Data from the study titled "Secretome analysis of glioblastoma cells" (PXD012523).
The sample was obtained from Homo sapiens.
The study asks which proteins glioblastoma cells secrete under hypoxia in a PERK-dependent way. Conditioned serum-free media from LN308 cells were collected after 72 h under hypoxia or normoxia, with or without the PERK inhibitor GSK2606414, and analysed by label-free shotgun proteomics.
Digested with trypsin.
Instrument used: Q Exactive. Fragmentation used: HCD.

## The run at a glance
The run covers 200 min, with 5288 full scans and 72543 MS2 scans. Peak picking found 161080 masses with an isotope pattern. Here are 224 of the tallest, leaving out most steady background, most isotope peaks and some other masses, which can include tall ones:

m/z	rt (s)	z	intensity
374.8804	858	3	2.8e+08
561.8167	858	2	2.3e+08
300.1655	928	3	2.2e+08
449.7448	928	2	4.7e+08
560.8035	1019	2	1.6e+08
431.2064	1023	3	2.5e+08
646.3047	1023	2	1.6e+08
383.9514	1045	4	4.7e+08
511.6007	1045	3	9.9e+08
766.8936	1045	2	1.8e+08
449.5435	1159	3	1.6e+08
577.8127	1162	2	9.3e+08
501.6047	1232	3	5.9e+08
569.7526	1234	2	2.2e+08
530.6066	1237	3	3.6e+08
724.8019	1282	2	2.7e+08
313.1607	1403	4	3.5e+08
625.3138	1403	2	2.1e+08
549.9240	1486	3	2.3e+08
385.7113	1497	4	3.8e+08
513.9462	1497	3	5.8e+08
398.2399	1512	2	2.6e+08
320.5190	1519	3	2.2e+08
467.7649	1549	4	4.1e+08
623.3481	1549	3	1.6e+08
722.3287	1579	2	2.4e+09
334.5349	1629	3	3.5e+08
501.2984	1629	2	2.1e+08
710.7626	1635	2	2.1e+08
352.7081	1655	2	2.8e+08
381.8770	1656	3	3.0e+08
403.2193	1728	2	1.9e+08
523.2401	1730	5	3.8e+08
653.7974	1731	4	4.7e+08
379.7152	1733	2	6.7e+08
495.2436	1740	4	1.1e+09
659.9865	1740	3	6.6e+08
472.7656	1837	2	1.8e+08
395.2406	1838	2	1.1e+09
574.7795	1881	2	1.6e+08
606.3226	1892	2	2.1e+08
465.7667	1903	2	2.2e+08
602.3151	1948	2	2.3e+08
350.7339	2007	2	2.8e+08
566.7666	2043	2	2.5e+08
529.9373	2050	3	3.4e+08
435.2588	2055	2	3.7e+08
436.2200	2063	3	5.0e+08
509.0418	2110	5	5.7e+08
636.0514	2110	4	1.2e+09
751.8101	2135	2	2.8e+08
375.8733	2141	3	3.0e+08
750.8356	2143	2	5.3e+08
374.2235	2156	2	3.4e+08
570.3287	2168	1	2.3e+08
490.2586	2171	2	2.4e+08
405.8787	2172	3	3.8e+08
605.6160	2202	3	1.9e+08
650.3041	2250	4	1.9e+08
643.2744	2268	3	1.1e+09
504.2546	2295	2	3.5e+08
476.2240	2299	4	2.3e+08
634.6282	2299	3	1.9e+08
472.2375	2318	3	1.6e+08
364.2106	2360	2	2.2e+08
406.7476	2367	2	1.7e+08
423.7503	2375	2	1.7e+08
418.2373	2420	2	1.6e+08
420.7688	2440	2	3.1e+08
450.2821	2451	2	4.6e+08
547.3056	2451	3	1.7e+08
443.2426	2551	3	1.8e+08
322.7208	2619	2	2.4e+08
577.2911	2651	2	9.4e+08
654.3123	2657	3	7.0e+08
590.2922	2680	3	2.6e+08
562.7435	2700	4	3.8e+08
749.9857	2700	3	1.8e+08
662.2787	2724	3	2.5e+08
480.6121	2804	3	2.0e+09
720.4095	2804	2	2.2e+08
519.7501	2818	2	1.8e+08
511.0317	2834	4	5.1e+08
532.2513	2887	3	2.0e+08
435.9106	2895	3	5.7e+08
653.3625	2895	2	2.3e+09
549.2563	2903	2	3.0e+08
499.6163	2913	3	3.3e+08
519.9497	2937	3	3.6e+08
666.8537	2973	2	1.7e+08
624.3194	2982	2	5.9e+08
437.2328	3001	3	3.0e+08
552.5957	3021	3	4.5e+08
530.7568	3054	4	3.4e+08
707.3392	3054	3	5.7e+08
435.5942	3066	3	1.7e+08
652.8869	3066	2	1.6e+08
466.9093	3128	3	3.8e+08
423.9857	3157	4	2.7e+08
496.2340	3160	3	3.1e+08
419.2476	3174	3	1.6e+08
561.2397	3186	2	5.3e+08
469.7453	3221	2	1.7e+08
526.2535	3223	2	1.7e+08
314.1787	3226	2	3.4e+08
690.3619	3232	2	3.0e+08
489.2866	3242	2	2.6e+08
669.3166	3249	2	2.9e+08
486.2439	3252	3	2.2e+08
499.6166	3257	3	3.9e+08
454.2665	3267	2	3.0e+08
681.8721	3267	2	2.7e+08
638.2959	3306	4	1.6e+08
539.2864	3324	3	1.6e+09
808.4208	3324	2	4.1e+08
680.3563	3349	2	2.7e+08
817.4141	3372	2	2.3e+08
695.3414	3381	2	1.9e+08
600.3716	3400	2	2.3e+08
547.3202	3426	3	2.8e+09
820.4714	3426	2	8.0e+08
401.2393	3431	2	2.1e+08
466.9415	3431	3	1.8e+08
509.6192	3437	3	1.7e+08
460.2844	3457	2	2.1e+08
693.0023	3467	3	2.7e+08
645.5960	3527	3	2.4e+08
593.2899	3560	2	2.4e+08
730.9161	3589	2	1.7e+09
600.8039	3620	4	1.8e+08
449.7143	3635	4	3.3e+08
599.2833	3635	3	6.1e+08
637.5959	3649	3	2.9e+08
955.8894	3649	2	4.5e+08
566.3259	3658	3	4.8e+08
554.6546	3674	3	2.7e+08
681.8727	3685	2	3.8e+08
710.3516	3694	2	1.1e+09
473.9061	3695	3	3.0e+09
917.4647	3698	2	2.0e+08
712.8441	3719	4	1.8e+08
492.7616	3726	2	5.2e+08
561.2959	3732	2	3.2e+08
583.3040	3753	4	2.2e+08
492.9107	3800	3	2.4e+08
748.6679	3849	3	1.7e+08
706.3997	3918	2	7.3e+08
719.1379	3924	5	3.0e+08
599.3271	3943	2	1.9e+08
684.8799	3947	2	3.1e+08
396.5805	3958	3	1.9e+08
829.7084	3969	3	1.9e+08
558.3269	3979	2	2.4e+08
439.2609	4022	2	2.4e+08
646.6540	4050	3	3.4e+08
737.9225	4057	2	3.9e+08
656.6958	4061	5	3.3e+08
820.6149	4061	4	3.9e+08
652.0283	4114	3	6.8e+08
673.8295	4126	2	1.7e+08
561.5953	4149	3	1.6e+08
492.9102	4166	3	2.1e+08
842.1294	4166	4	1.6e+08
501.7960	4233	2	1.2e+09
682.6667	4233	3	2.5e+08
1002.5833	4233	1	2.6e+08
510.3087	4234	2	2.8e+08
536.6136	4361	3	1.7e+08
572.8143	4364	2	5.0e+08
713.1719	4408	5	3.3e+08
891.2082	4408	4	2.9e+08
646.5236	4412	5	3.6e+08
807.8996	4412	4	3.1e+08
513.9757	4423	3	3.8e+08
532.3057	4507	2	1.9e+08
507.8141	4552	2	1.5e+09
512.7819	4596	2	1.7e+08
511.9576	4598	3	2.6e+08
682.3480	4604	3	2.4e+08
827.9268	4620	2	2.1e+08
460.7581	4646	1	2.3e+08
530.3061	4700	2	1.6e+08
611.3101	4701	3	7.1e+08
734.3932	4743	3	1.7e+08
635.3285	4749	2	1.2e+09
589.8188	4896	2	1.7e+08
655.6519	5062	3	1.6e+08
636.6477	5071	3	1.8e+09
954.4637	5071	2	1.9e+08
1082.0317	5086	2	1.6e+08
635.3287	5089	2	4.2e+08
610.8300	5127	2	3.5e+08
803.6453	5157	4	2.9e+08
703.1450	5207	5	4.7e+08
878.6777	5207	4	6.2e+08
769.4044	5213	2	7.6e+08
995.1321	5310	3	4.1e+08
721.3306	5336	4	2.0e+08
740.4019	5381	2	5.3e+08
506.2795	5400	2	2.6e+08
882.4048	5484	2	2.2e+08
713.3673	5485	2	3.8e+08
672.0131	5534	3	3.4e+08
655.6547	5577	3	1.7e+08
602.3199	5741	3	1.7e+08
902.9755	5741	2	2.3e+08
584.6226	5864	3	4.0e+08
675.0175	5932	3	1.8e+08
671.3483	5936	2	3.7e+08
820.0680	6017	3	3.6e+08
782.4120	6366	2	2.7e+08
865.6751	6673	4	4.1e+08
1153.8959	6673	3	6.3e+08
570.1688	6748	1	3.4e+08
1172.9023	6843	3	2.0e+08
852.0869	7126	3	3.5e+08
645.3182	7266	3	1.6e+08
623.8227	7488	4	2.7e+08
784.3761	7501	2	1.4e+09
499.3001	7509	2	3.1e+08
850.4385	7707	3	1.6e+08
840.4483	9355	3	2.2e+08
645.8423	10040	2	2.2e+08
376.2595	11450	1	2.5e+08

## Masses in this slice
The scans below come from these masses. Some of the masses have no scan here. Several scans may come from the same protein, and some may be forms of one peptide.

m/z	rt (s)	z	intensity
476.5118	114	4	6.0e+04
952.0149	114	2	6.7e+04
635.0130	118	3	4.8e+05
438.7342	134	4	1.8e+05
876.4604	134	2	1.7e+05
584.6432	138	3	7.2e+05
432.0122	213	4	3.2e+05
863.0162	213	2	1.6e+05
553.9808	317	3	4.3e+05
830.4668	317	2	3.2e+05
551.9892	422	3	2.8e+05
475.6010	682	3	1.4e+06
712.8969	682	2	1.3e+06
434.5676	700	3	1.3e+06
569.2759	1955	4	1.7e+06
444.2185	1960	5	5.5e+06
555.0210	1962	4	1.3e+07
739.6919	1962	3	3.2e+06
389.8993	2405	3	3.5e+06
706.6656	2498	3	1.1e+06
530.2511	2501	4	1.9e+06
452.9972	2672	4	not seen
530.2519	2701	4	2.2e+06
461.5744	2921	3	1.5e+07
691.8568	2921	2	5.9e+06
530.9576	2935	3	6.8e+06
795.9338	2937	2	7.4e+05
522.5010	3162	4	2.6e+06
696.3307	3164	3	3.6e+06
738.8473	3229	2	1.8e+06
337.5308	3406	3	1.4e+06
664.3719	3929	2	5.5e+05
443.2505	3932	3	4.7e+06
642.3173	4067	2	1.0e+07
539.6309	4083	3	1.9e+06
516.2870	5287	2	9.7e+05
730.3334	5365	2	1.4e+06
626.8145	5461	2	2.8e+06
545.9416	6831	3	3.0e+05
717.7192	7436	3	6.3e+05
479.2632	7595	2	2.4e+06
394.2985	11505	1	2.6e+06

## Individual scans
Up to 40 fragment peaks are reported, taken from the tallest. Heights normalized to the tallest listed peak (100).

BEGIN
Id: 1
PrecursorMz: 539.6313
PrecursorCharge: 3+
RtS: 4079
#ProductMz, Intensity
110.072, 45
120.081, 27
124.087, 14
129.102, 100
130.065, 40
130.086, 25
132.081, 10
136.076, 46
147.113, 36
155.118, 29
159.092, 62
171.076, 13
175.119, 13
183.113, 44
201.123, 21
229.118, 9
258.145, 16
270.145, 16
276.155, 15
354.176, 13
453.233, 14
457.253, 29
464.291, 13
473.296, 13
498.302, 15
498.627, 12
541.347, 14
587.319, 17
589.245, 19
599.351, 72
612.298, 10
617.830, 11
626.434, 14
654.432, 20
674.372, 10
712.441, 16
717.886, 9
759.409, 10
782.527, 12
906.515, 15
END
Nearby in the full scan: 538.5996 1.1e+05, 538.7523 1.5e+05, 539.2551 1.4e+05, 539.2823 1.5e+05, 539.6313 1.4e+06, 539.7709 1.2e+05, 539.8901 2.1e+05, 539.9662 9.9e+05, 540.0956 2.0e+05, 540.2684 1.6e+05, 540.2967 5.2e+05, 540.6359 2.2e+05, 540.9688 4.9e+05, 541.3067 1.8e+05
Proposed peptide: [+26.0157]-VGSLDNVGHLPAGGAVK (0.65)
Source protein: Microtubule-associated protein 4 (MAP4, P27816), if the peptide is right
Annotation: 147.113 = y1, 599.351 = y7, 712.441 = y8, 906.515 = y10, 617.830 = y13++, 674.372 = y14++, 717.886 = y15++, 183.113 = b2, 270.145 = b3, 612.298 = b6, 129.102 = y1-H2O, 130.086 = y1-NH3, 155.118 = a2, 258.145 = int GSL, 354.176 = int PAGGA, 110.072 = imm. H

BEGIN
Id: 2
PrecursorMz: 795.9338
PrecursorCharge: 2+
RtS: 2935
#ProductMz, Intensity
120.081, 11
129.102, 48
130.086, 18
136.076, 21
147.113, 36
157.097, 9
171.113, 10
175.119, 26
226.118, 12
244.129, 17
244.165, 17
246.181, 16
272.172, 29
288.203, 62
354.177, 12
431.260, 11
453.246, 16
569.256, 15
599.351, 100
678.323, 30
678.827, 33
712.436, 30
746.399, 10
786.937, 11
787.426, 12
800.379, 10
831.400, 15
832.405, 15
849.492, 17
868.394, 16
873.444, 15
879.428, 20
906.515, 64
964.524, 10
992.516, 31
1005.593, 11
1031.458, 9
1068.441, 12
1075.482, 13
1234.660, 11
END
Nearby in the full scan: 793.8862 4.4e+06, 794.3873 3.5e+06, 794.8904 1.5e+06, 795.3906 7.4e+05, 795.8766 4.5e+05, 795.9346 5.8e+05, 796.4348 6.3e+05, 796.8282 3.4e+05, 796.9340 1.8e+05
Proposed peptide: VGSLDNVGHLPAGGAVK (0.99)
Source protein: Microtubule-associated protein 4 (MAP4, P27816)
Annotation: 147.113 = y1, 246.181 = y2, 431.260 = y5, 599.351 = y7, 712.436 = y8, 849.492 = y9, 906.515 = y10, 1234.660 = y13, 746.399 = y16++, 157.097 = b2, 244.129 = b3, 879.428 = b9, 992.516 = b10, 130.086 = y1-NH3, 226.118 = b3-H2O, 569.256 = b6-NH3, 129.102 = a2, 964.524 = a10, 787.426 = prec-NH3++, 171.113 = int AV, 354.177 = int PAGGA, 453.246 = int PAGGAV

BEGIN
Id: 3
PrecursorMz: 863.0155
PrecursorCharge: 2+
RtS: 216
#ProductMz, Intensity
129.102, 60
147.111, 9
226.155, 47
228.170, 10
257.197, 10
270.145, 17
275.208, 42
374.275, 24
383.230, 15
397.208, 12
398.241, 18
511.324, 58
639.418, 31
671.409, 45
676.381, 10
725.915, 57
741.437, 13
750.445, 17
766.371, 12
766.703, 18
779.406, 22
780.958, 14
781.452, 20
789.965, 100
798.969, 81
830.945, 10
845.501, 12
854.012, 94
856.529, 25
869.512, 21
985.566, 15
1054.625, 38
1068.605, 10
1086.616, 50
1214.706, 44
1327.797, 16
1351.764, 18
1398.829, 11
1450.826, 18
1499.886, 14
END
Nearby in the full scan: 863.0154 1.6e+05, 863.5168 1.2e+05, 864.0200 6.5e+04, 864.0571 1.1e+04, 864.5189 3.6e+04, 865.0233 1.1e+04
Proposed peptide: KPTAIKTEGKPAEVKK (0.99)
Source protein: Microtubule-associated protein 4 (MAP4, P27816)
Annotation: 147.111 = y1, 275.208 = y2, 374.275 = y3, 671.409 = y6, 856.529 = y8, 985.566 = y9, 1086.616 = y10, 1214.706 = y11, 1327.797 = y12, 1398.829 = y13, 1499.886 = y14, 750.445 = y14++, 798.969 = y15++, 226.155 = b2, 398.241 = b4, 511.324 = b5, 639.418 = b6, 869.512 = b8, 1054.625 = b10, 1351.764 = b13, 676.381 = b13++, 1450.826 = b14, 725.915 = b14++, 789.965 = b15++, 129.102 = y1-H2O, 257.197 = y2-H2O, 1068.605 = y10-H2O, 741.437 = y14-H2O++, 780.958 = b15-H2O++, 781.452 = b15-NH3++, 854.012 = prec-H2O++, 228.170 = int VK, 270.145 = int PTA, 383.230 = int PTAI, 397.208 = int PAEV

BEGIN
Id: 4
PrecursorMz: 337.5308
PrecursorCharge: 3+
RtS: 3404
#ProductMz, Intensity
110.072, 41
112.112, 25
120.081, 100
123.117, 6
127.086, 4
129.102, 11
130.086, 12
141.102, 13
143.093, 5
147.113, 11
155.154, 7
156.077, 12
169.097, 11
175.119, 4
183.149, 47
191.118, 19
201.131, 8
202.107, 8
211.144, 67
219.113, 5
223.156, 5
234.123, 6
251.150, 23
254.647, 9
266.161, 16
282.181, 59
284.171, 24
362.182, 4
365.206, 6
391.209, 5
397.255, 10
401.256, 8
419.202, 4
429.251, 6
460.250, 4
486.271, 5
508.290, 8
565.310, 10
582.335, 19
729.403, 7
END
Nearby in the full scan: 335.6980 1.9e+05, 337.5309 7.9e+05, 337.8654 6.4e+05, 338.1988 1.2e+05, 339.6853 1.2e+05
Proposed peptide: [+26.0157]-LAAFGQLHK (0.85)
Source protein: Interleukin enhancer-binding factor 3 (ILF3, Q12906)
Annotation: 147.113 = y1, 284.171 = y2, 397.255 = y3, 582.335 = y5, 729.403 = y6, 365.206 = y6++, 211.144 = b2, 282.181 = b3, 429.251 = b4, 486.271 = b5, 129.102 = y1-H2O, 130.086 = y1-NH3, 266.161 = y2-H2O, 508.290 = y4-NH3, 254.647 = y4-NH3++, 565.310 = y5-NH3, 112.112 = a1, 183.149 = a2, 401.256 = a4, 191.118 = int AF-CO, 219.113 = int AF, 223.156 = int LH-CO, 251.150 = int LH, 110.072 = imm. H, 120.081 = imm. F

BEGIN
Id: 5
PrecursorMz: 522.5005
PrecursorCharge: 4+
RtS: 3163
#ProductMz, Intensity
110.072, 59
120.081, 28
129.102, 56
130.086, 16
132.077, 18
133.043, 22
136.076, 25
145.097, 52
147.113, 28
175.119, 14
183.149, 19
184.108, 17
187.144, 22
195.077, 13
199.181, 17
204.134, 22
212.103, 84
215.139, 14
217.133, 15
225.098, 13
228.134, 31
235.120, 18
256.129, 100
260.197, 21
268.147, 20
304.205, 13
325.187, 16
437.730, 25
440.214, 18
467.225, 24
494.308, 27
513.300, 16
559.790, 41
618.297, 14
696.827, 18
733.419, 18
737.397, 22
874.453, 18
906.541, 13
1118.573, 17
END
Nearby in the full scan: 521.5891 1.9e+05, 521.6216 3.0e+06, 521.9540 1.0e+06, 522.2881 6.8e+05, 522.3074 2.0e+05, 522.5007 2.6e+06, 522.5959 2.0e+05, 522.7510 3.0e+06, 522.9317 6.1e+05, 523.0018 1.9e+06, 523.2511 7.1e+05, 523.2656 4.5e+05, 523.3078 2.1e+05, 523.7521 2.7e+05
Proposed peptide: [+26.0157]-TQPNLDNC[+57.0215]PFHDQPHLK (0.85)
Source protein: Cystatin-C (CST3, P01034)
Annotation: 147.113 = y1, 260.197 = y2, 494.308 = y4, 737.397 = y6, 874.453 = y7, 437.730 = y7++, 1118.573 = y9, 559.790 = y9++, 696.827 = y11++, 256.129 = b2, 467.225 = b4, 129.102 = y1-H2O, 130.086 = y1-NH3, 228.134 = a2, 325.187 = a3, 184.108 = int PN-CO, 212.103 = int PN, 235.120 = int PH, 440.214 = int PNLD, 110.072 = imm. H, 120.081 = imm. F, 133.043 = imm. C(cam)

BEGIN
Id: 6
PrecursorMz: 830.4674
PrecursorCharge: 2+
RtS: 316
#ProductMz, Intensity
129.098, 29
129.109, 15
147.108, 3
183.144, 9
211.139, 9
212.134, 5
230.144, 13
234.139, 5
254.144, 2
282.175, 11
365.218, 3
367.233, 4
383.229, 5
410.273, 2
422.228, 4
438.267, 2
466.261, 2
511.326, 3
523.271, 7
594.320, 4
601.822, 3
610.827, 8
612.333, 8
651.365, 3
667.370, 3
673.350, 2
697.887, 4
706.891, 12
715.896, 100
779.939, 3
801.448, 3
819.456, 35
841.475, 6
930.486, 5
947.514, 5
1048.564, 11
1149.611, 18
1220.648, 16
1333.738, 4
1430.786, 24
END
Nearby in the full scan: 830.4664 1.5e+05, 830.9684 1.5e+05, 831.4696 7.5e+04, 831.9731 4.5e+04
Proposed peptide: TKPLATTQPAKTSTSK (0.99)
Source protein: Microtubule-associated protein 4 (MAP4, P27816)
Annotation: 422.228 = y4, 523.271 = y5, 651.365 = y6, 819.456 = y8, 947.514 = y9, 1048.564 = y10, 1149.611 = y11, 1220.648 = y12, 610.827 = y12++, 1333.738 = y13, 667.370 = y13++, 1430.786 = y14, 715.896 = y14++, 779.939 = y15++, 511.326 = b5, 841.475 = b8, 801.448 = y8-H2O, 930.486 = y9-NH3, 601.822 = y12-H2O++, 706.891 = y14-H2O++, 383.229 = int PLAT, 410.273 = int KPLA, 612.333 = int PLATTQ

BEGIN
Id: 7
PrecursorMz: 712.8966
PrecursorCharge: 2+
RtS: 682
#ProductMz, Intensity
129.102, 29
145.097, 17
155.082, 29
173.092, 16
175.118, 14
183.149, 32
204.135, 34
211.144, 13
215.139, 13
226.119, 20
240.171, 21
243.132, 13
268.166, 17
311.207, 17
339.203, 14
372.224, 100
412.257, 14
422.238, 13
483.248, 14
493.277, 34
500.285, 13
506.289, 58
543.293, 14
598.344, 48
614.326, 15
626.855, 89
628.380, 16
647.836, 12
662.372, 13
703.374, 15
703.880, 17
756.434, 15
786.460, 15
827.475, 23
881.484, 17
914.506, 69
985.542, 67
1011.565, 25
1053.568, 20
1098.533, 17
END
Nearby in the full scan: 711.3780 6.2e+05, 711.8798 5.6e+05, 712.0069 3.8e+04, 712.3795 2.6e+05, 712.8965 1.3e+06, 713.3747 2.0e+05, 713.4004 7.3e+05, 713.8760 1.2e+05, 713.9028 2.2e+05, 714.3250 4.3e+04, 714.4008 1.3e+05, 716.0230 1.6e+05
Proposed peptide: TAGPIASAQKQPAGK (0.99)
Source protein: Microtubule-associated protein 4 (MAP4, P27816)
Annotation: 204.135 = y2, 372.224 = y4, 500.285 = y5, 628.380 = y6, 756.434 = y7, 827.475 = y8, 914.506 = y9, 985.542 = y10, 493.277 = y10++, 598.344 = y12++, 626.855 = y13++, 662.372 = y14++, 173.092 = b2, 1053.568 = b11, 129.102 = y1-H2O, 155.082 = b2-H2O, 422.238 = b5-H2O, 145.097 = a2, 183.149 = int PI-CO, 211.144 = int PI, 226.119 = int QP, 268.166 = int GPI, 339.203 = int AGPI

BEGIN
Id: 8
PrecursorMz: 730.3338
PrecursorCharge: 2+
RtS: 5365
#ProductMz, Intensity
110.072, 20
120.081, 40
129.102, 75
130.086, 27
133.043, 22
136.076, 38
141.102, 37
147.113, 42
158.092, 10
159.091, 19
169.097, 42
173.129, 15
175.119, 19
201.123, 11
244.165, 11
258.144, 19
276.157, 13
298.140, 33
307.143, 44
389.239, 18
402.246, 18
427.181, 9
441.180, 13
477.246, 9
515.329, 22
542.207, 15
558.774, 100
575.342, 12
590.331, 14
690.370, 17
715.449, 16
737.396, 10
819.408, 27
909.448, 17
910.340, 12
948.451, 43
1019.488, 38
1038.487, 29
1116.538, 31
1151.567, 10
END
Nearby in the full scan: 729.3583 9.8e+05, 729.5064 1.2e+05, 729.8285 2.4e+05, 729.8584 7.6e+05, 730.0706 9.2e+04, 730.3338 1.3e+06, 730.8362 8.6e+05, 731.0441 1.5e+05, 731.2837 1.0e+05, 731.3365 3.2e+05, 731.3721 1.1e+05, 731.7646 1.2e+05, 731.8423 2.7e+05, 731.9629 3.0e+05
Proposed peptide: C[+39.9949]SLPAEEDSVLEK (0.70)
Source protein: Microtubule-associated protein 4 (MAP4, P27816), if the peptide is right
Annotation: 147.113 = y1, 276.157 = y2, 389.239 = y3, 575.342 = y5, 690.370 = y6, 819.408 = y7, 948.451 = y8, 1019.488 = y9, 1116.538 = y10, 558.774 = y10++, 441.180 = b4, 129.102 = y1-H2O, 130.086 = y1-NH3, 258.144 = y2-H2O, 298.140 = int PAE, 427.181 = int PAEE, 542.207 = int PAEED

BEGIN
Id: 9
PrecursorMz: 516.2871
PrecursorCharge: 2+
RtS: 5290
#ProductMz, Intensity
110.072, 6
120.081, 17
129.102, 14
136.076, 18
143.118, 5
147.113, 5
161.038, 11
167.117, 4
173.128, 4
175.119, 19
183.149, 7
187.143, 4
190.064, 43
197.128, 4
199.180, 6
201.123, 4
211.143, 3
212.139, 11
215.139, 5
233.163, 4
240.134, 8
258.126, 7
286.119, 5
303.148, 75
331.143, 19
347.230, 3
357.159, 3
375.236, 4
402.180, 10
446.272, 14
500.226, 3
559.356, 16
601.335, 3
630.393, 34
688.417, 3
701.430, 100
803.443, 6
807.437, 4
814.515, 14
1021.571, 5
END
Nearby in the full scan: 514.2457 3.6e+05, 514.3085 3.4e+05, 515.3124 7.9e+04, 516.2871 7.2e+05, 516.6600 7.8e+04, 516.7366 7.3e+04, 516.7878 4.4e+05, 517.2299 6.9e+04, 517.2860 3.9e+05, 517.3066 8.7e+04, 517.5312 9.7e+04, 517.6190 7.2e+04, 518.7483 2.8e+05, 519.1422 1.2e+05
Proposed peptide: [+57.0215]-C[+57.0215]LAALASLR (0.75)
Source protein: Interleukin enhancer-binding factor 3 (ILF3, Q12906), if the peptide is right
Annotation: 175.119 = y1, 375.236 = y3, 446.272 = y4, 559.356 = y5, 630.393 = y6, 701.430 = y7, 814.515 = y8, 331.143 = b2, 402.180 = b3, 190.064 = a1, 303.148 = a2, 173.128 = int SL-CO, 201.123 = int SL

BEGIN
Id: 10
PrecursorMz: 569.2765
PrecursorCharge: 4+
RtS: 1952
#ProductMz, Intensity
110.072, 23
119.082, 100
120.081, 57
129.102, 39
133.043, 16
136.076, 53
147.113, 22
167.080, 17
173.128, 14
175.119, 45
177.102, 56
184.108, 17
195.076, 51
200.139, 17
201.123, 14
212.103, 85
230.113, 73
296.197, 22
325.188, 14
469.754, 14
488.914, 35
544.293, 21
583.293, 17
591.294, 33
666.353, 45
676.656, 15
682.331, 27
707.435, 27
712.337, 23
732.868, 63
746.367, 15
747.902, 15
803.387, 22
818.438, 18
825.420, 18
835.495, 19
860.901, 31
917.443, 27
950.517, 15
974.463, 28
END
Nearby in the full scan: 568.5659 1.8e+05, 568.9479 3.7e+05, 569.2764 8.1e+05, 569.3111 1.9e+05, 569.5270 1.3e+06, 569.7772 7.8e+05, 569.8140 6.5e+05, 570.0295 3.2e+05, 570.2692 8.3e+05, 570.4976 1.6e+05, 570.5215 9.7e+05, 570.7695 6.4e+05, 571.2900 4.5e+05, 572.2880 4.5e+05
Proposed peptide: TQPNLDNC[+57.0215]PFHDQPH[+57.0215]LKR (0.55); else TQPNLDNC[+57.0215]PFHDQPHLK[+57.0215]R (0.15)
Source protein: Cystatin-C (CST3, P01034), if the peptide is right
Annotation, assuming the first: 175.119 = y1, 707.435 = y5, 835.495 = y6, 950.517 = y7, 544.293 = y8++, 666.353 = y10++, 746.367 = y11++, 803.387 = y12++, 860.901 = y13++, 917.443 = y14++, 974.463 = y15++, 682.331 = y16+++, 230.113 = b2, 200.139 = y3-NH3++, 212.103 = b2-H2O, 325.188 = int PNL, 110.072 = imm. H, 120.081 = imm. F, 133.043 = imm. C(cam)

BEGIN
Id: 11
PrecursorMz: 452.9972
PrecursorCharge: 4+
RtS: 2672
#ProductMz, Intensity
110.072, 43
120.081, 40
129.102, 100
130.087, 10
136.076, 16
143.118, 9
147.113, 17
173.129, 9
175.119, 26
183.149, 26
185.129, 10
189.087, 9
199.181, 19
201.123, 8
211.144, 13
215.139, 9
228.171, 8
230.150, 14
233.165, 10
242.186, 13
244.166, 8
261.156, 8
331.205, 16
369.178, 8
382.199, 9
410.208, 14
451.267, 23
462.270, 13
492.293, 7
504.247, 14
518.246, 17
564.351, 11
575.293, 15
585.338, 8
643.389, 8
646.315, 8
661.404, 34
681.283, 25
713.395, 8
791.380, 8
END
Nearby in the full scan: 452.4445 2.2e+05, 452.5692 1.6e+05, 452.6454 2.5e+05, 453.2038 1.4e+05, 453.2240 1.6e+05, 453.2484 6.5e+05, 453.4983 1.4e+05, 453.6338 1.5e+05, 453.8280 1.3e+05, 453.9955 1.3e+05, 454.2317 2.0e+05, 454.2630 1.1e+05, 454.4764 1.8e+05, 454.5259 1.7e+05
Proposed peptide: SEHKLSTDHIPILYR (0.90)
Source protein: Glutamine--fructose-6-phosphate aminotransferase [isomerizing] 1 (GFPT1, Q06210)
Annotation: 175.119 = y1, 451.267 = y3, 564.351 = y4, 661.404 = y5, 331.205 = y5++, 518.246 = b9++, 189.087 = a2, 110.072 = imm. H, 136.076 = imm. Y

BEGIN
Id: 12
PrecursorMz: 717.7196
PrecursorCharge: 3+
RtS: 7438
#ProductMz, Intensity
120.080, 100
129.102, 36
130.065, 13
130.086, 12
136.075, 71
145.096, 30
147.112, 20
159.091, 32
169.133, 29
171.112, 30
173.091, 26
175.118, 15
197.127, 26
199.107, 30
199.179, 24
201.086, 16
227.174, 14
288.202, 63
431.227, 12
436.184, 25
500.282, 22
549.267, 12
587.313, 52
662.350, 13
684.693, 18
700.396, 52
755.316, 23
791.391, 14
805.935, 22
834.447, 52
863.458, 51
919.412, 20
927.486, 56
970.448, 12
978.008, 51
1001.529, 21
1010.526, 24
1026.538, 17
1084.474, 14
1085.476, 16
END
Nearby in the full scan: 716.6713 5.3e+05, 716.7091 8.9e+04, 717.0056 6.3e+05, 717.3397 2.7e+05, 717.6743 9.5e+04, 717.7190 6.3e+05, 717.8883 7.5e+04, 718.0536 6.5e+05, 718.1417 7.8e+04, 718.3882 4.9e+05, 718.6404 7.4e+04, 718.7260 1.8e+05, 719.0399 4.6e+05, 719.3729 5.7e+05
Proposed peptide: VPTWGPLRGWPLELLC[+57.0215]EK (0.99)
Source protein: Interleukin enhancer-binding factor 3 (ILF3, Q12906)
Annotation: 147.112 = y1, 436.184 = y3, 549.267 = y4, 662.350 = y5, 791.391 = y6, 1001.529 = y8, 805.935 = y13++, 834.447 = y14++, 927.486 = y15++, 978.008 = y16++, 1026.538 = y17++, 684.693 = y17+++, 197.127 = b2, 129.102 = y1-H2O, 130.086 = y1-NH3, 169.133 = a2, 159.091 = imm. W

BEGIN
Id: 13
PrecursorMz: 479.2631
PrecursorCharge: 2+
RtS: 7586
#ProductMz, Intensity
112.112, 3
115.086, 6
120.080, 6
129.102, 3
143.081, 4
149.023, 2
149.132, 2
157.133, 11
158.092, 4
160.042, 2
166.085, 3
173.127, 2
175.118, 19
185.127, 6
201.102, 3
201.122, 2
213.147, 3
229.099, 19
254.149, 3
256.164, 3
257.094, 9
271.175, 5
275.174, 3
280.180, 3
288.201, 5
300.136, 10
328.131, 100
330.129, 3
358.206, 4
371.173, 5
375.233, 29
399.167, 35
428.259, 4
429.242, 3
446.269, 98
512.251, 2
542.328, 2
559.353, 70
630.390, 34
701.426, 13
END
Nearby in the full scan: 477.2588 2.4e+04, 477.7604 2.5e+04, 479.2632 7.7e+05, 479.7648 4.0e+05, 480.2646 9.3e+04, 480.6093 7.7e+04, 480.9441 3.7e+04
Proposed peptide: C[+39.9949]LAALASLR (0.75)
Source protein: Interleukin enhancer-binding factor 3 (ILF3, Q12906), if the peptide is right
Annotation: 175.118 = y1, 288.201 = y2, 375.233 = y3, 446.269 = y4, 559.353 = y5, 280.180 = y5++, 630.390 = y6, 701.426 = y7, 257.094 = b2, 328.131 = b3, 399.167 = b4, 512.251 = b5, 158.092 = y1-NH3, 271.175 = y2-NH3, 358.206 = y3-NH3, 428.259 = y4-H2O, 429.242 = y4-NH3, 542.328 = y5-NH3, 229.099 = a2, 300.136 = a3, 371.173 = a4, 115.086 = int AA-CO, 143.081 = int AA, 157.133 = int LA-CO, 173.127 = int SL-CO, 185.127 = int LA, 201.122 = int SL, 256.164 = int LAA

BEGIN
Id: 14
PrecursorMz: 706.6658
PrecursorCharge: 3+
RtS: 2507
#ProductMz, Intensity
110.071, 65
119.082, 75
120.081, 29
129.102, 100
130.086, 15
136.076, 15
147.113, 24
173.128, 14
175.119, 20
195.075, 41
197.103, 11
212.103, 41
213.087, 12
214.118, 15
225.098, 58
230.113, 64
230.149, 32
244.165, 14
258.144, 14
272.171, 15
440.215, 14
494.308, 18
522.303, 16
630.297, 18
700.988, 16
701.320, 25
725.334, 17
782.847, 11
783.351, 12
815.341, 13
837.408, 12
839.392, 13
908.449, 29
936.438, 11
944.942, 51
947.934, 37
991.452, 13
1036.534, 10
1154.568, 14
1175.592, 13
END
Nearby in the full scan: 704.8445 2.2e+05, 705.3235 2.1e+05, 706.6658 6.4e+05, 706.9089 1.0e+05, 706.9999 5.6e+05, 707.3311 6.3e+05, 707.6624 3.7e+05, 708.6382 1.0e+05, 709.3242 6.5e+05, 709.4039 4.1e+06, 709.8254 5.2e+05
Proposed peptide: TQPNLDNC[+57.0215]PFH[+57.0215]DQPHLK (0.65)
Source protein: Cystatin-C (CST3, P01034), if the peptide is right
Annotation: 147.113 = y1, 494.308 = y4, 1175.592 = y9, 725.334 = y11++, 782.847 = y12++, 839.392 = y13++, 944.942 = y15++, 630.297 = y15+++, 230.113 = b2, 129.102 = y1-H2O, 130.086 = y1-NH3, 212.103 = b2-H2O, 213.087 = b2-NH3, 700.988 = prec-NH3+++, 440.215 = int PNLD, 110.071 = imm. H, 120.081 = imm. F, 701.320 = prec-NH3+++ 13C, 783.351 = y12++ 13C

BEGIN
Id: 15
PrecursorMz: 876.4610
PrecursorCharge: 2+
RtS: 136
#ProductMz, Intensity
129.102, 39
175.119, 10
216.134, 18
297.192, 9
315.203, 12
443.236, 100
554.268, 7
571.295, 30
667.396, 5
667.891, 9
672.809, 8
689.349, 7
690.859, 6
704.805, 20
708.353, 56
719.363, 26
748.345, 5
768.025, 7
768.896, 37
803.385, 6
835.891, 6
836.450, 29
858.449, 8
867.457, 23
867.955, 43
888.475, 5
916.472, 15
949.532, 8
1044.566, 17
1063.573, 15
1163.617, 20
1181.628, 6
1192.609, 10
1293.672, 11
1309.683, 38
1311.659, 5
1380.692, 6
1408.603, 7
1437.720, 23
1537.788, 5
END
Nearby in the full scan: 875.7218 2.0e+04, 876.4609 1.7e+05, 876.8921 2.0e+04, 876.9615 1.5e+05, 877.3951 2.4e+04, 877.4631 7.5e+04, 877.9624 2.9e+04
Proposed peptide: SKVGSTENIKHQPGGGR (0.99)
Source protein: Microtubule-associated protein 4 (MAP4, P27816)
Annotation: 175.119 = y1, 443.236 = y5, 571.295 = y6, 708.353 = y7, 836.450 = y8, 949.532 = y9, 1063.573 = y10, 1192.609 = y11, 1293.672 = y12, 1380.692 = y13, 690.859 = y13++, 1437.720 = y14, 719.363 = y14++, 768.896 = y15++, 216.134 = b2, 315.203 = b3, 689.349 = b7, 803.385 = b8, 916.472 = b9, 1044.566 = b10, 1181.628 = b11, 1309.683 = b12, 554.268 = y6-NH3, 297.192 = b3-H2O, 1163.617 = b11-H2O, 888.475 = a9, 867.457 = prec-H2O++, 867.955 = prec-NH3++

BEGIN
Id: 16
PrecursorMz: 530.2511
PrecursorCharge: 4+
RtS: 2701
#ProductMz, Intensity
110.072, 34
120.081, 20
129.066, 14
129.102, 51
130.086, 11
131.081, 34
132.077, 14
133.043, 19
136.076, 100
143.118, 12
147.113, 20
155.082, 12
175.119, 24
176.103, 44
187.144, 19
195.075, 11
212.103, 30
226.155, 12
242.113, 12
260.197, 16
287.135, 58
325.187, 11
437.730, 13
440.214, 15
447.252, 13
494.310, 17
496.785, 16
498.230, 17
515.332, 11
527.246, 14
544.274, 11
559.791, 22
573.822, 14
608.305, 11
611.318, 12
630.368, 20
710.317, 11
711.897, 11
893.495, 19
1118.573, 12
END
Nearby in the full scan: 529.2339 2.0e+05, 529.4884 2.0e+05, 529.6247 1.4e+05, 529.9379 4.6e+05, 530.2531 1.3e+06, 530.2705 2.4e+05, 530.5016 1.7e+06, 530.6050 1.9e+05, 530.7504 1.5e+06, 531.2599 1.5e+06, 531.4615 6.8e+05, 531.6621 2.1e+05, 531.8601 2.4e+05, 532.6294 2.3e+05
Compared with scan 5, this peptide measures about 31.00 Da heavier. Shared peaks include that scan's y1, y2, y4, y7++, y9 and y9++. Shifted by that mass: that scan's b2 to 287.135, b4 to 498.230.
Proposed peptide: [+57.0215]-TQPNLDNC[+57.0215]PFHDQPHLK (0.70)
Source protein: Cystatin-C (CST3, P01034), if the peptide is right
Annotation: 147.113 = y1, 260.197 = y2, 494.310 = y4, 437.730 = y7++, 1118.573 = y9, 559.791 = y9++, 287.135 = b2, 498.230 = b4, 611.318 = b5, 129.102 = y1-H2O, 130.086 = y1-NH3, 131.081 = a1, 325.187 = int PNL, 440.214 = int PNLD, 110.072 = imm. H, 120.081 = imm. F, 133.043 = imm. C(cam)

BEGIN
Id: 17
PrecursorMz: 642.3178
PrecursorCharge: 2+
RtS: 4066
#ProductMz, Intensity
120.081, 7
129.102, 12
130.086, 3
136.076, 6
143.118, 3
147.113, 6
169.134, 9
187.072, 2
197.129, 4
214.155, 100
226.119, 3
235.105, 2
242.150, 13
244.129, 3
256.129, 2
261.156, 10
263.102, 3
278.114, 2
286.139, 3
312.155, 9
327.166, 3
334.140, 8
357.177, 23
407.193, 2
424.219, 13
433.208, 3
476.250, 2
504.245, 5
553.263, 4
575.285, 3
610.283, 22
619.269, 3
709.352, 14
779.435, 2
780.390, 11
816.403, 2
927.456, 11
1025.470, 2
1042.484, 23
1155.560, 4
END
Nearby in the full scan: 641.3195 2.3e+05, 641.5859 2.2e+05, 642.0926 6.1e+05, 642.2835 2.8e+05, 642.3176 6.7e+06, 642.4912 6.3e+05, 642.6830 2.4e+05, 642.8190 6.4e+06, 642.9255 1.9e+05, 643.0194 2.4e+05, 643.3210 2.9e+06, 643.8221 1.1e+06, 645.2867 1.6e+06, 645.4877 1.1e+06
Proposed peptide: [+57.0215]-ALDFAVGEYNK (0.85)
Source protein: Cystatin-C (CST3, P01034)
Annotation: 147.113 = y1, 261.156 = y2, 424.219 = y3, 553.263 = y4, 610.283 = y5, 709.352 = y6, 780.390 = y7, 927.456 = y8, 1042.484 = y9, 1155.560 = y10, 242.150 = b2, 357.177 = b3, 504.245 = b4, 575.285 = b5, 129.102 = y1-H2O, 130.086 = y1-NH3, 244.129 = y2-NH3, 407.193 = y3-NH3, 214.155 = a2, 476.250 = a4, 187.072 = int GE, 235.105 = int DF-CO, 263.102 = int DF, 278.114 = int YN, 286.139 = int VGE, 334.140 = int DFA, 433.208 = int DFAV, 120.081 = imm. F, 136.076 = imm. Y

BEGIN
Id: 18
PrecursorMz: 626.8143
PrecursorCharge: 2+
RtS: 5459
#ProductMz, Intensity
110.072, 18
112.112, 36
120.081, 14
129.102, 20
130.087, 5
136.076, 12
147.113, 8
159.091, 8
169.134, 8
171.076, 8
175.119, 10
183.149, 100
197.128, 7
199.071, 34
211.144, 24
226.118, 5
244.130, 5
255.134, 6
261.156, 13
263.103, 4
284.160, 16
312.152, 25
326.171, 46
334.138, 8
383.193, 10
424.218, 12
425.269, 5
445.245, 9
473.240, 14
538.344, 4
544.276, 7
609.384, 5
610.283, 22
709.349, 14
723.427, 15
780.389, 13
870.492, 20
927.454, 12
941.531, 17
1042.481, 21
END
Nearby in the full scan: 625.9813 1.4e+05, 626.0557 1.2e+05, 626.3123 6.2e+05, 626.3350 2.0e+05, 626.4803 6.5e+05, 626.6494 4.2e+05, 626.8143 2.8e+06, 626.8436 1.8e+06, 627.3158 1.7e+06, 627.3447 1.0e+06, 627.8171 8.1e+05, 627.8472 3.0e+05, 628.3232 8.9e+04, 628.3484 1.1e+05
Compared with scan 17, the neutral mass is about 31.01 Da lighter. The peaks in common include that scan's y1, y2, y3, y5, y6, y7, y8 and y9. Shifted by that mass: that scan's b2 to 211.144, b3 to 326.171, b4 to 473.240, b5 to 544.276.
Proposed peptide: [+26.0157]-ALDFAVGEYNK (0.90)
Source protein: Cystatin-C (CST3, P01034)
Annotation: 147.113 = y1, 261.156 = y2, 424.218 = y3, 610.283 = y5, 709.349 = y6, 780.389 = y7, 927.454 = y8, 1042.481 = y9, 211.144 = b2, 326.171 = b3, 473.240 = b4, 544.276 = b5, 129.102 = y1-H2O, 130.087 = y1-NH3, 244.130 = y2-NH3, 183.149 = a2, 445.245 = a4, 263.103 = int DF, 334.138 = int DFA, 120.081 = imm. F, 136.076 = imm. Y

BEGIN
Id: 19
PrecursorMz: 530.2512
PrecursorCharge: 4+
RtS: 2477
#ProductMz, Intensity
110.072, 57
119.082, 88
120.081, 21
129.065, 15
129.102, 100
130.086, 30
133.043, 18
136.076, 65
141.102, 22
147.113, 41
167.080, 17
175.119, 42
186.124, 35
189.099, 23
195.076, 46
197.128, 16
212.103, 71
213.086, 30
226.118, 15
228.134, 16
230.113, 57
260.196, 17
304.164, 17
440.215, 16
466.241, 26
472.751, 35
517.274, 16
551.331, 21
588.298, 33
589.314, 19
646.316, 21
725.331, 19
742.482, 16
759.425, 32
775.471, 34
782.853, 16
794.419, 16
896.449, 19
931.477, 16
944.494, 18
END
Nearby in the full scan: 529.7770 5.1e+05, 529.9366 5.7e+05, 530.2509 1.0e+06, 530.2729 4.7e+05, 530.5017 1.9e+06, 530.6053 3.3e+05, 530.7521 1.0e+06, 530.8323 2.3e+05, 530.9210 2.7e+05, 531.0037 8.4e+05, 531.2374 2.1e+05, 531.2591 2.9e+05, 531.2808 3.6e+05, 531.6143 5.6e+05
Proposed peptide: TQPNLDNC[+57.0215]PFHDQPH[+57.0215]LK (0.75)
Source protein: Cystatin-C (CST3, P01034), if the peptide is right
Annotation: 147.113 = y1, 260.196 = y2, 551.331 = y4, 794.419 = y6, 931.477 = y7, 466.241 = y7++, 588.298 = y9++, 725.331 = y11++, 782.853 = y12++, 230.113 = b2, 129.102 = y1-H2O, 130.086 = y1-NH3, 212.103 = b2-H2O, 213.086 = b2-NH3, 440.215 = int PNLD, 110.072 = imm. H, 120.081 = imm. F, 133.043 = imm. C(cam)

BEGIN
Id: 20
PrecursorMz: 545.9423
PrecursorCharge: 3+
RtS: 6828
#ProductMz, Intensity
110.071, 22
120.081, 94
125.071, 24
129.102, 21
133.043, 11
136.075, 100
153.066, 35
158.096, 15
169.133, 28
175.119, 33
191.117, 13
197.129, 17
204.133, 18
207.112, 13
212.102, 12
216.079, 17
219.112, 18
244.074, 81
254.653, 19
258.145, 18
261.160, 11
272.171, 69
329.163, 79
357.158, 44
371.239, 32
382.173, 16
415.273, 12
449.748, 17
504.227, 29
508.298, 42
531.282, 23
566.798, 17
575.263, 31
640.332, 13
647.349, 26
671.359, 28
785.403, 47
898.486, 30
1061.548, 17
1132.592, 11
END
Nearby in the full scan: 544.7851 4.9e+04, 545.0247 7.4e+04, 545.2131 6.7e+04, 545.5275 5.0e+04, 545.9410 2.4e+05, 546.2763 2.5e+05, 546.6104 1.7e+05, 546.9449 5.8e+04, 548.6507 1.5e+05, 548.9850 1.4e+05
Proposed peptide: [+26.0157]-C[+57.0215]GIFAYLNYHVPR (0.90)
Source protein: Glutamine--fructose-6-phosphate aminotransferase [isomerizing] 1 (GFPT1, Q06210)
Annotation: 175.119 = y1, 272.171 = y2, 371.239 = y3, 508.298 = y4, 254.653 = y4++, 671.359 = y5, 785.403 = y6, 898.486 = y7, 449.748 = y7++, 1061.548 = y8, 531.282 = y8++, 1132.592 = y9, 566.798 = y9++, 640.332 = y10++, 244.074 = b2, 357.158 = b3, 504.227 = b4, 575.263 = b5, 216.079 = a2, 329.163 = a3, 169.133 = int VP-CO, 191.117 = int FA-CO, 197.129 = int VP, 219.112 = int FA, 261.160 = int IF, 382.173 = int FAY, 110.071 = imm. H, 120.081 = imm. F, 133.043 = imm. C(cam), 136.075 = imm. Y

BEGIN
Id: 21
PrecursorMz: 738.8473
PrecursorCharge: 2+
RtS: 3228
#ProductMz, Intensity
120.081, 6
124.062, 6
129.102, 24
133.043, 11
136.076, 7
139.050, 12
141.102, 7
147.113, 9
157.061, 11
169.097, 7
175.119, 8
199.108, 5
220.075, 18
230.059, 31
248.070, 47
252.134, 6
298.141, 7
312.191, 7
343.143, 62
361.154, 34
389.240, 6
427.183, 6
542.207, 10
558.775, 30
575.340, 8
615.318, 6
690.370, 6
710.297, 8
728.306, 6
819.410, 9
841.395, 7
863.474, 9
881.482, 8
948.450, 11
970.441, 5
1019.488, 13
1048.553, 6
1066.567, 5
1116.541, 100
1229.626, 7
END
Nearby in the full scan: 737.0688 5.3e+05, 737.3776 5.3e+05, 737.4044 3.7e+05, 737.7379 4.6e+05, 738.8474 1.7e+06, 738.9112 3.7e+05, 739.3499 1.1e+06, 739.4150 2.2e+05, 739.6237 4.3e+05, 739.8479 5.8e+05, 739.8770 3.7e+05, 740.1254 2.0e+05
Proposed peptide: C[+57.0215]SLPAEEDSVLEK (0.99)
Source protein: Microtubule-associated protein 4 (MAP4, P27816)
Annotation: 147.113 = y1, 389.240 = y3, 575.340 = y5, 690.370 = y6, 819.410 = y7, 948.450 = y8, 1019.488 = y9, 1116.541 = y10, 558.775 = y10++, 1229.626 = y11, 615.318 = y11++, 248.070 = b2, 361.154 = b3, 129.102 = y1-H2O, 230.059 = b2-H2O, 343.143 = b3-H2O, 133.043 = a1, 220.075 = a2, 141.102 = int PA-CO, 169.097 = int PA, 298.141 = int PAE, 427.183 = int PAEE, 542.207 = int PAEED

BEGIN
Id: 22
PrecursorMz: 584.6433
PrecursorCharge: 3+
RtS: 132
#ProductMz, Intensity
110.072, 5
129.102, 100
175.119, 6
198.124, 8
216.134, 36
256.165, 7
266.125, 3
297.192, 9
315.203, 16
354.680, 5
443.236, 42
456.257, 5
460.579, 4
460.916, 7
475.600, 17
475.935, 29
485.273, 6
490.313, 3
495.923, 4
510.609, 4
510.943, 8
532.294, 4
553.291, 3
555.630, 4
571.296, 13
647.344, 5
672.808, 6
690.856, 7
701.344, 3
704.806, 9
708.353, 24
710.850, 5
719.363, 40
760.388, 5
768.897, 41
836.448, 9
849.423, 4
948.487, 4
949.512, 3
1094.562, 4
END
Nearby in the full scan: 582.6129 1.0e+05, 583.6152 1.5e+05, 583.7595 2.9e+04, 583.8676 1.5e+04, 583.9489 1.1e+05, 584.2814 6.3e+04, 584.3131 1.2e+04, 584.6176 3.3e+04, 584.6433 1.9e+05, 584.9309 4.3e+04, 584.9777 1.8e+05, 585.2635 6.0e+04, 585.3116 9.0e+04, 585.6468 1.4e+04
The same neutral mass as scan 15, in a different charge state and at about the same time. Shared peaks include scan 15's y1, y5, y6, y7, y8, y13++, y14++ and y15++.
Proposed peptide: SKVGSTENIKHQPGGGR (0.99)
Source protein: Microtubule-associated protein 4 (MAP4, P27816)
Annotation: 175.119 = y1, 443.236 = y5, 571.296 = y6, 708.353 = y7, 354.680 = y7++, 836.448 = y8, 532.294 = y10++, 690.856 = y13++, 719.363 = y14++, 768.897 = y15++, 555.630 = y16+++, 216.134 = b2, 315.203 = b3, 710.850 = y14-NH3++, 760.388 = y15-NH3++, 198.124 = b2-H2O, 297.192 = b3-H2O, 266.125 = int HQ, 485.273 = int ENIK, 110.072 = imm. H

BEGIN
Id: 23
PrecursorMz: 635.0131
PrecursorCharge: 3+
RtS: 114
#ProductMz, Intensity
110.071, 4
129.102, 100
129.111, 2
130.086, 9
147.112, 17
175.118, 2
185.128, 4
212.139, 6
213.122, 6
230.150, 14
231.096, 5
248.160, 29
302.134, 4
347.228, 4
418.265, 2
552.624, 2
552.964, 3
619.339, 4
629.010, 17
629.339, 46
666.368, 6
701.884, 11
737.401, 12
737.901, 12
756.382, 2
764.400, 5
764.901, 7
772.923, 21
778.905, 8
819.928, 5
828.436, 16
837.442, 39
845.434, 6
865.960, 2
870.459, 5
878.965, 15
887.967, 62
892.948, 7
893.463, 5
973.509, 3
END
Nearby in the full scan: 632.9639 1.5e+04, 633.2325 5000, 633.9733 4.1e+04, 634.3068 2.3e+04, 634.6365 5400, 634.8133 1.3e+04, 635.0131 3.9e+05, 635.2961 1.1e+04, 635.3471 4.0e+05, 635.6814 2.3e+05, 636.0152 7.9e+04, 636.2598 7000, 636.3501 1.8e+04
Proposed peptide: KTEAAATTRKPESNAVTK (0.99)
Source protein: Microtubule-associated protein 4 (MAP4, P27816)
Annotation: 147.112 = y1, 248.160 = y2, 347.228 = y3, 418.265 = y4, 619.339 = y6, 845.434 = y8, 666.368 = y12++, 701.884 = y13++, 737.401 = y14++, 772.923 = y15++, 837.442 = y16++, 887.967 = y17++, 230.150 = b2, 778.905 = b15++, 828.436 = b16++, 878.965 = b17++, 129.102 = y1-H2O, 130.086 = y1-NH3, 212.139 = b2-H2O, 213.122 = b2-NH3, 756.382 = b8-H2O, 819.928 = b16-NH3++, 629.010 = prec-H2O+++, 629.339 = prec-NH3+++, 231.096 = int TE, 302.134 = int TEA, 737.901 = y14++ 13C

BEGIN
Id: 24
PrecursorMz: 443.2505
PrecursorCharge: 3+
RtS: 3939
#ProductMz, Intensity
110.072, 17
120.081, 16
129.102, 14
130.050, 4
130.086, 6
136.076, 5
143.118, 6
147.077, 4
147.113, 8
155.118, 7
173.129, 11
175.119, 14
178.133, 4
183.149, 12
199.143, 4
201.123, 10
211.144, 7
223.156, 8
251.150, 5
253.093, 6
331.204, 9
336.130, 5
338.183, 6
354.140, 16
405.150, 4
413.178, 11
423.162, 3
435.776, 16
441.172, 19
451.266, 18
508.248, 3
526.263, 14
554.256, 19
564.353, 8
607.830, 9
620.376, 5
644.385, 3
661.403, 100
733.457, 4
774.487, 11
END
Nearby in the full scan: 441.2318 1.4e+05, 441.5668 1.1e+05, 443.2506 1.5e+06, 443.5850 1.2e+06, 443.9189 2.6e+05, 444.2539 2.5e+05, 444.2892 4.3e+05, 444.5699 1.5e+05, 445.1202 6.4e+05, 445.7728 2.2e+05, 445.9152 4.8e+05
Compared with scan 11, the neutral mass is about 481.23 Da lighter. The peaks in common include that scan's y1, y3, y4, y5 and y5++.
Proposed peptide: LSTDHIPILYR (0.99)
Source protein: Glutamine--fructose-6-phosphate aminotransferase [isomerizing] 1 (GFPT1, Q06210)
Annotation: 175.119 = y1, 338.183 = y2, 451.266 = y3, 564.353 = y4, 661.403 = y5, 331.204 = y5++, 774.487 = y6, 607.830 = y10++, 201.123 = b2, 554.256 = b5, 173.129 = a2, 526.263 = a5, 183.149 = int IP-CO, 211.144 = int IP, 223.156 = int HI-CO, 251.150 = int HI, 253.093 = int DH, 336.130 = int TDH-H2O, 354.140 = int TDH, 441.172 = int STDH, 110.072 = imm. H, 136.076 = imm. Y

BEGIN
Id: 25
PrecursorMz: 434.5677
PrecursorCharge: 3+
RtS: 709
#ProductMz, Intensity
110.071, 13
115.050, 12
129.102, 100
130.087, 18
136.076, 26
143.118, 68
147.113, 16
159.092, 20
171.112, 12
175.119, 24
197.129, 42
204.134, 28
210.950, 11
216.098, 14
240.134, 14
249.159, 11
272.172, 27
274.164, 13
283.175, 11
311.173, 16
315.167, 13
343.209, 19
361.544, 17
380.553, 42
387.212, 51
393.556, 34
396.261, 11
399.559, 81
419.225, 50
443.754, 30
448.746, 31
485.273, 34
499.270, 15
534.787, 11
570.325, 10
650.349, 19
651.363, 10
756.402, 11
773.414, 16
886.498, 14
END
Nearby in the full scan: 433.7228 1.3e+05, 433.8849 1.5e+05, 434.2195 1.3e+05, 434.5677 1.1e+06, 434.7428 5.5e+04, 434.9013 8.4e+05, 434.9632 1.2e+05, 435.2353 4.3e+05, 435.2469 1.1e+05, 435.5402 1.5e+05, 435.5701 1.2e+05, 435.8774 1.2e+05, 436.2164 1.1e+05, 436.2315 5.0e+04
Proposed peptide: unidentified

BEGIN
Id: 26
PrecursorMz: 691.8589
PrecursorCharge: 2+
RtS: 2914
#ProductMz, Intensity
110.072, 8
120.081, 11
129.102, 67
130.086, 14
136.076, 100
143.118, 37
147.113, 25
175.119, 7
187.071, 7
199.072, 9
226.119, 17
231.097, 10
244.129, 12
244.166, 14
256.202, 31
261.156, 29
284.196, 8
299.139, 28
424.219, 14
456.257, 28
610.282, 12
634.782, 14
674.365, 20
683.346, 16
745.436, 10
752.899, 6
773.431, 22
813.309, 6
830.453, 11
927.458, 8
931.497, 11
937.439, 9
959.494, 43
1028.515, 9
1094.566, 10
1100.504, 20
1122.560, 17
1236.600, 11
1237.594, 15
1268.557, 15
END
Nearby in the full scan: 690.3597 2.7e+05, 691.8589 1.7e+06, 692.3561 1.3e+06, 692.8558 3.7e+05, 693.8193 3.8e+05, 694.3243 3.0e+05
Relative to scan 17, the neutral mass is about 99.08 Da heavier. Shared peaks include that scan's y1, y2, y3, y5 and y8. Shifted by that mass: scan 17's b3 to 456.257 (b4 here), b5 to 674.365 (b6 here).
Proposed peptide: RALDFAVGEYNK (0.99)
Source protein: Cystatin-C (CST3, P01034)
Annotation: 147.113 = y1, 261.156 = y2, 424.219 = y3, 610.282 = y5, 927.458 = y8, 456.257 = b4, 674.365 = b6, 773.431 = b7, 830.453 = b8, 959.494 = b9, 1122.560 = b10, 1236.600 = b11, 129.102 = y1-H2O, 130.086 = y1-NH3, 244.129 = y2-NH3, 745.436 = a7, 931.497 = a9, 1094.566 = a10, 683.346 = prec-NH3++, 187.071 = int GE, 120.081 = imm. F, 136.076 = imm. Y, 1237.594 = b11 13C

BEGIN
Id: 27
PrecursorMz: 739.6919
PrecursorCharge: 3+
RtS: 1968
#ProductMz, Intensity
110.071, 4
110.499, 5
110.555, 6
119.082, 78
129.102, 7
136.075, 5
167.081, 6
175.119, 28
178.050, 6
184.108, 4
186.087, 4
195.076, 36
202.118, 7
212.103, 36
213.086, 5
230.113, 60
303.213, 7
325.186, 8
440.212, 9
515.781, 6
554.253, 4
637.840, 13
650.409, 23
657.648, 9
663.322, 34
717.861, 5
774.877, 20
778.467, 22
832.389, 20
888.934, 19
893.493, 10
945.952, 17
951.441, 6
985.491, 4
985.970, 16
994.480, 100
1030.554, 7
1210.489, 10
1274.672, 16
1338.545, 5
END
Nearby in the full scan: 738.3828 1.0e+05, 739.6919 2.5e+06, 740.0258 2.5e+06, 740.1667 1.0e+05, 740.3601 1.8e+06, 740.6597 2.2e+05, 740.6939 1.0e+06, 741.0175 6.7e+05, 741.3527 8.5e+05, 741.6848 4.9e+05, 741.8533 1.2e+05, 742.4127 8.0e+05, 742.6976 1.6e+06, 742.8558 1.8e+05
Proposed peptide: TQPNLDNC[+57.0215]PFHDQPHLKR (0.99)
Source protein: Cystatin-C (CST3, P01034)
Annotation: 175.119 = y1, 303.213 = y2, 650.409 = y5, 778.467 = y6, 893.493 = y7, 1030.554 = y8, 515.781 = y8++, 1274.672 = y10, 637.840 = y10++, 717.861 = y11++, 774.877 = y12++, 832.389 = y13++, 888.934 = y14++, 945.952 = y15++, 994.480 = y16++, 663.322 = y16+++, 230.113 = b2, 985.970 = y16-NH3++, 212.103 = b2-H2O, 213.086 = b2-NH3, 202.118 = a2, 325.186 = int PNL, 440.212 = int PNLD, 554.253 = int PNLDN, 110.071 = imm. H

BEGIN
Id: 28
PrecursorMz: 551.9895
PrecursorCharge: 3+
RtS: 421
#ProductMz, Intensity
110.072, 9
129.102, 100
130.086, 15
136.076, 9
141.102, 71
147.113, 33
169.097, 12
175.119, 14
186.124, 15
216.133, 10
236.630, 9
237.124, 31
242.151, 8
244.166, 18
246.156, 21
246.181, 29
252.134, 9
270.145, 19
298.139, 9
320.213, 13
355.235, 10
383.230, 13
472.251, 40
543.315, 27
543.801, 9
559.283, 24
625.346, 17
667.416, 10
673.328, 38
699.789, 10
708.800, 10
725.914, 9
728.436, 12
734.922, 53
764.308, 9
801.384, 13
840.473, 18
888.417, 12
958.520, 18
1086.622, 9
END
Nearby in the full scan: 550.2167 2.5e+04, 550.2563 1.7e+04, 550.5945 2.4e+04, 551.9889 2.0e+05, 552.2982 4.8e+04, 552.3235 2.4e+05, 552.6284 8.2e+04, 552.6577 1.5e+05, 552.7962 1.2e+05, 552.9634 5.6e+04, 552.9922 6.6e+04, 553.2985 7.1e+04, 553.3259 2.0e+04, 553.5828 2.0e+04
Proposed peptide: [+57.0215]-KPTAIKTEGKPAEVK (0.45); else K[+57.0215]PTAIKTEGKPAEVK (0.40)
Source protein: Microtubule-associated protein 4 (MAP4, P27816)
Annotation, assuming the first: 147.113 = y1, 246.181 = y2, 543.315 = y5, 728.436 = y7, 958.520 = y9, 1086.622 = y10, 734.922 = y14++, 186.124 = b1, 129.102 = y1-H2O, 130.086 = y1-NH3, 725.914 = y14-H2O++, 252.134 = int PTA-H2O, 270.145 = int PTA, 298.139 = int PAE, 383.230 = int PTAI

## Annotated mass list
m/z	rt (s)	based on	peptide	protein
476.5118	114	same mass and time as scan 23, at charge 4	KTEAAATTRKPESNAVTK	MAP4
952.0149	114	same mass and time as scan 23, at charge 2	KTEAAATTRKPESNAVTK	MAP4
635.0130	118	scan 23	KTEAAATTRKPESNAVTK	MAP4
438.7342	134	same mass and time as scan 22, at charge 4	SKVGSTENIKHQPGGGR	MAP4
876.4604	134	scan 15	SKVGSTENIKHQPGGGR	MAP4
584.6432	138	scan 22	SKVGSTENIKHQPGGGR	MAP4
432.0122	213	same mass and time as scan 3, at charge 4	KPTAIKTEGKPAEVKK	MAP4
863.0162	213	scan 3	KPTAIKTEGKPAEVKK	MAP4
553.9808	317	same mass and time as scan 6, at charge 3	TKPLATTQPAKTSTSK	MAP4
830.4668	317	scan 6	TKPLATTQPAKTSTSK	MAP4
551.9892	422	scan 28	[+57.0215]-KPTAIKTEGKPAEVK (site uncertain)	MAP4
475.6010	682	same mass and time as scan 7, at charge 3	TAGPIASAQKQPAGK	MAP4
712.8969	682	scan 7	TAGPIASAQKQPAGK	MAP4
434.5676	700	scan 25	unknown	-
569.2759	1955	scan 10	TQPNLDNC[+57.0215]PFHDQPH[+57.0215]LKR (uncertain)	CST3, if the peptide is right
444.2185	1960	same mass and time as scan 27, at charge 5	TQPNLDNC[+57.0215]PFHDQPHLKR	CST3
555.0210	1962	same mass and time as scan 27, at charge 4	TQPNLDNC[+57.0215]PFHDQPHLKR	CST3
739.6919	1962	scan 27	TQPNLDNC[+57.0215]PFHDQPHLKR	CST3
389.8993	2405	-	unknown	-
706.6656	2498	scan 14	TQPNLDNC[+57.0215]PFH[+57.0215]DQPHLK (uncertain)	CST3, if the peptide is right
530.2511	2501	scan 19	TQPNLDNC[+57.0215]PFHDQPH[+57.0215]LK (uncertain)	CST3, if the peptide is right
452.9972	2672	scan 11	SEHKLSTDHIPILYR	GFPT1
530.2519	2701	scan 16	[+57.0215]-TQPNLDNC[+57.0215]PFHDQPHLK (uncertain)	CST3, if the peptide is right
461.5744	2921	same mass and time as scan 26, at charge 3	RALDFAVGEYNK	CST3
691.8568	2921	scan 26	RALDFAVGEYNK	CST3
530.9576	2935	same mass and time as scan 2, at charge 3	VGSLDNVGHLPAGGAVK	MAP4
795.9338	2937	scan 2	VGSLDNVGHLPAGGAVK	MAP4
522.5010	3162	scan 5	[+26.0157]-TQPNLDNC[+57.0215]PFHDQPHLK	CST3
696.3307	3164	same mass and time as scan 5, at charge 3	[+26.0157]-TQPNLDNC[+57.0215]PFHDQPHLK	CST3
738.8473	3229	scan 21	C[+57.0215]SLPAEEDSVLEK	MAP4
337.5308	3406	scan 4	[+26.0157]-LAAFGQLHK	ILF3
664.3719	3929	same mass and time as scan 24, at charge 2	LSTDHIPILYR	GFPT1
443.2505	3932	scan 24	LSTDHIPILYR	GFPT1
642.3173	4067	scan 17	[+57.0215]-ALDFAVGEYNK	CST3
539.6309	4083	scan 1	[+26.0157]-VGSLDNVGHLPAGGAVK (uncertain)	MAP4, if the peptide is right
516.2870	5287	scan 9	[+57.0215]-C[+57.0215]LAALASLR (uncertain)	ILF3, if the peptide is right
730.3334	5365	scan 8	C[+39.9949]SLPAEEDSVLEK (uncertain)	MAP4, if the peptide is right
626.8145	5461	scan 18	[+26.0157]-ALDFAVGEYNK	CST3
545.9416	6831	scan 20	[+26.0157]-C[+57.0215]GIFAYLNYHVPR	GFPT1
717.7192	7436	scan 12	VPTWGPLRGWPLELLC[+57.0215]EK	ILF3
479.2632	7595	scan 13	C[+39.9949]LAALASLR (uncertain)	ILF3, if the peptide is right
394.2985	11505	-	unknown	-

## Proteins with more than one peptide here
- Scans 2, 3, 6, 7, 15, 21, 22, 23 and 28: 8 peptides of Microtubule-associated protein 4 (MAP4, P27816). These scans cover residues 635-647, 701-716, 833-848, 937-953, 959-991 and 1071-1087 of its 1152 residues. Scans 1 and 8 may belong here too.
- Scans 4 and 12: 2 peptides of Interleukin enhancer-binding factor 3 (ILF3, Q12906). These scans cover residues 240-257 and 324-332 of its 894 residues. Scans 9 and 13 may belong here too.
- Scans 5, 17, 18, 26 and 27: 4 peptides of Cystatin-C (CST3, P01034). These scans cover residues 51-62 and 102-119 of its 146 residues. Scans 10, 14, 16 and 19 may belong here too.
- Scans 11, 20 and 24: 3 peptides of Glutamine--fructose-6-phosphate aminotransferase [isomerizing] 1 (GFPT1, Q06210). These scans cover residues 2-14 and 213-227 of its 699 residues.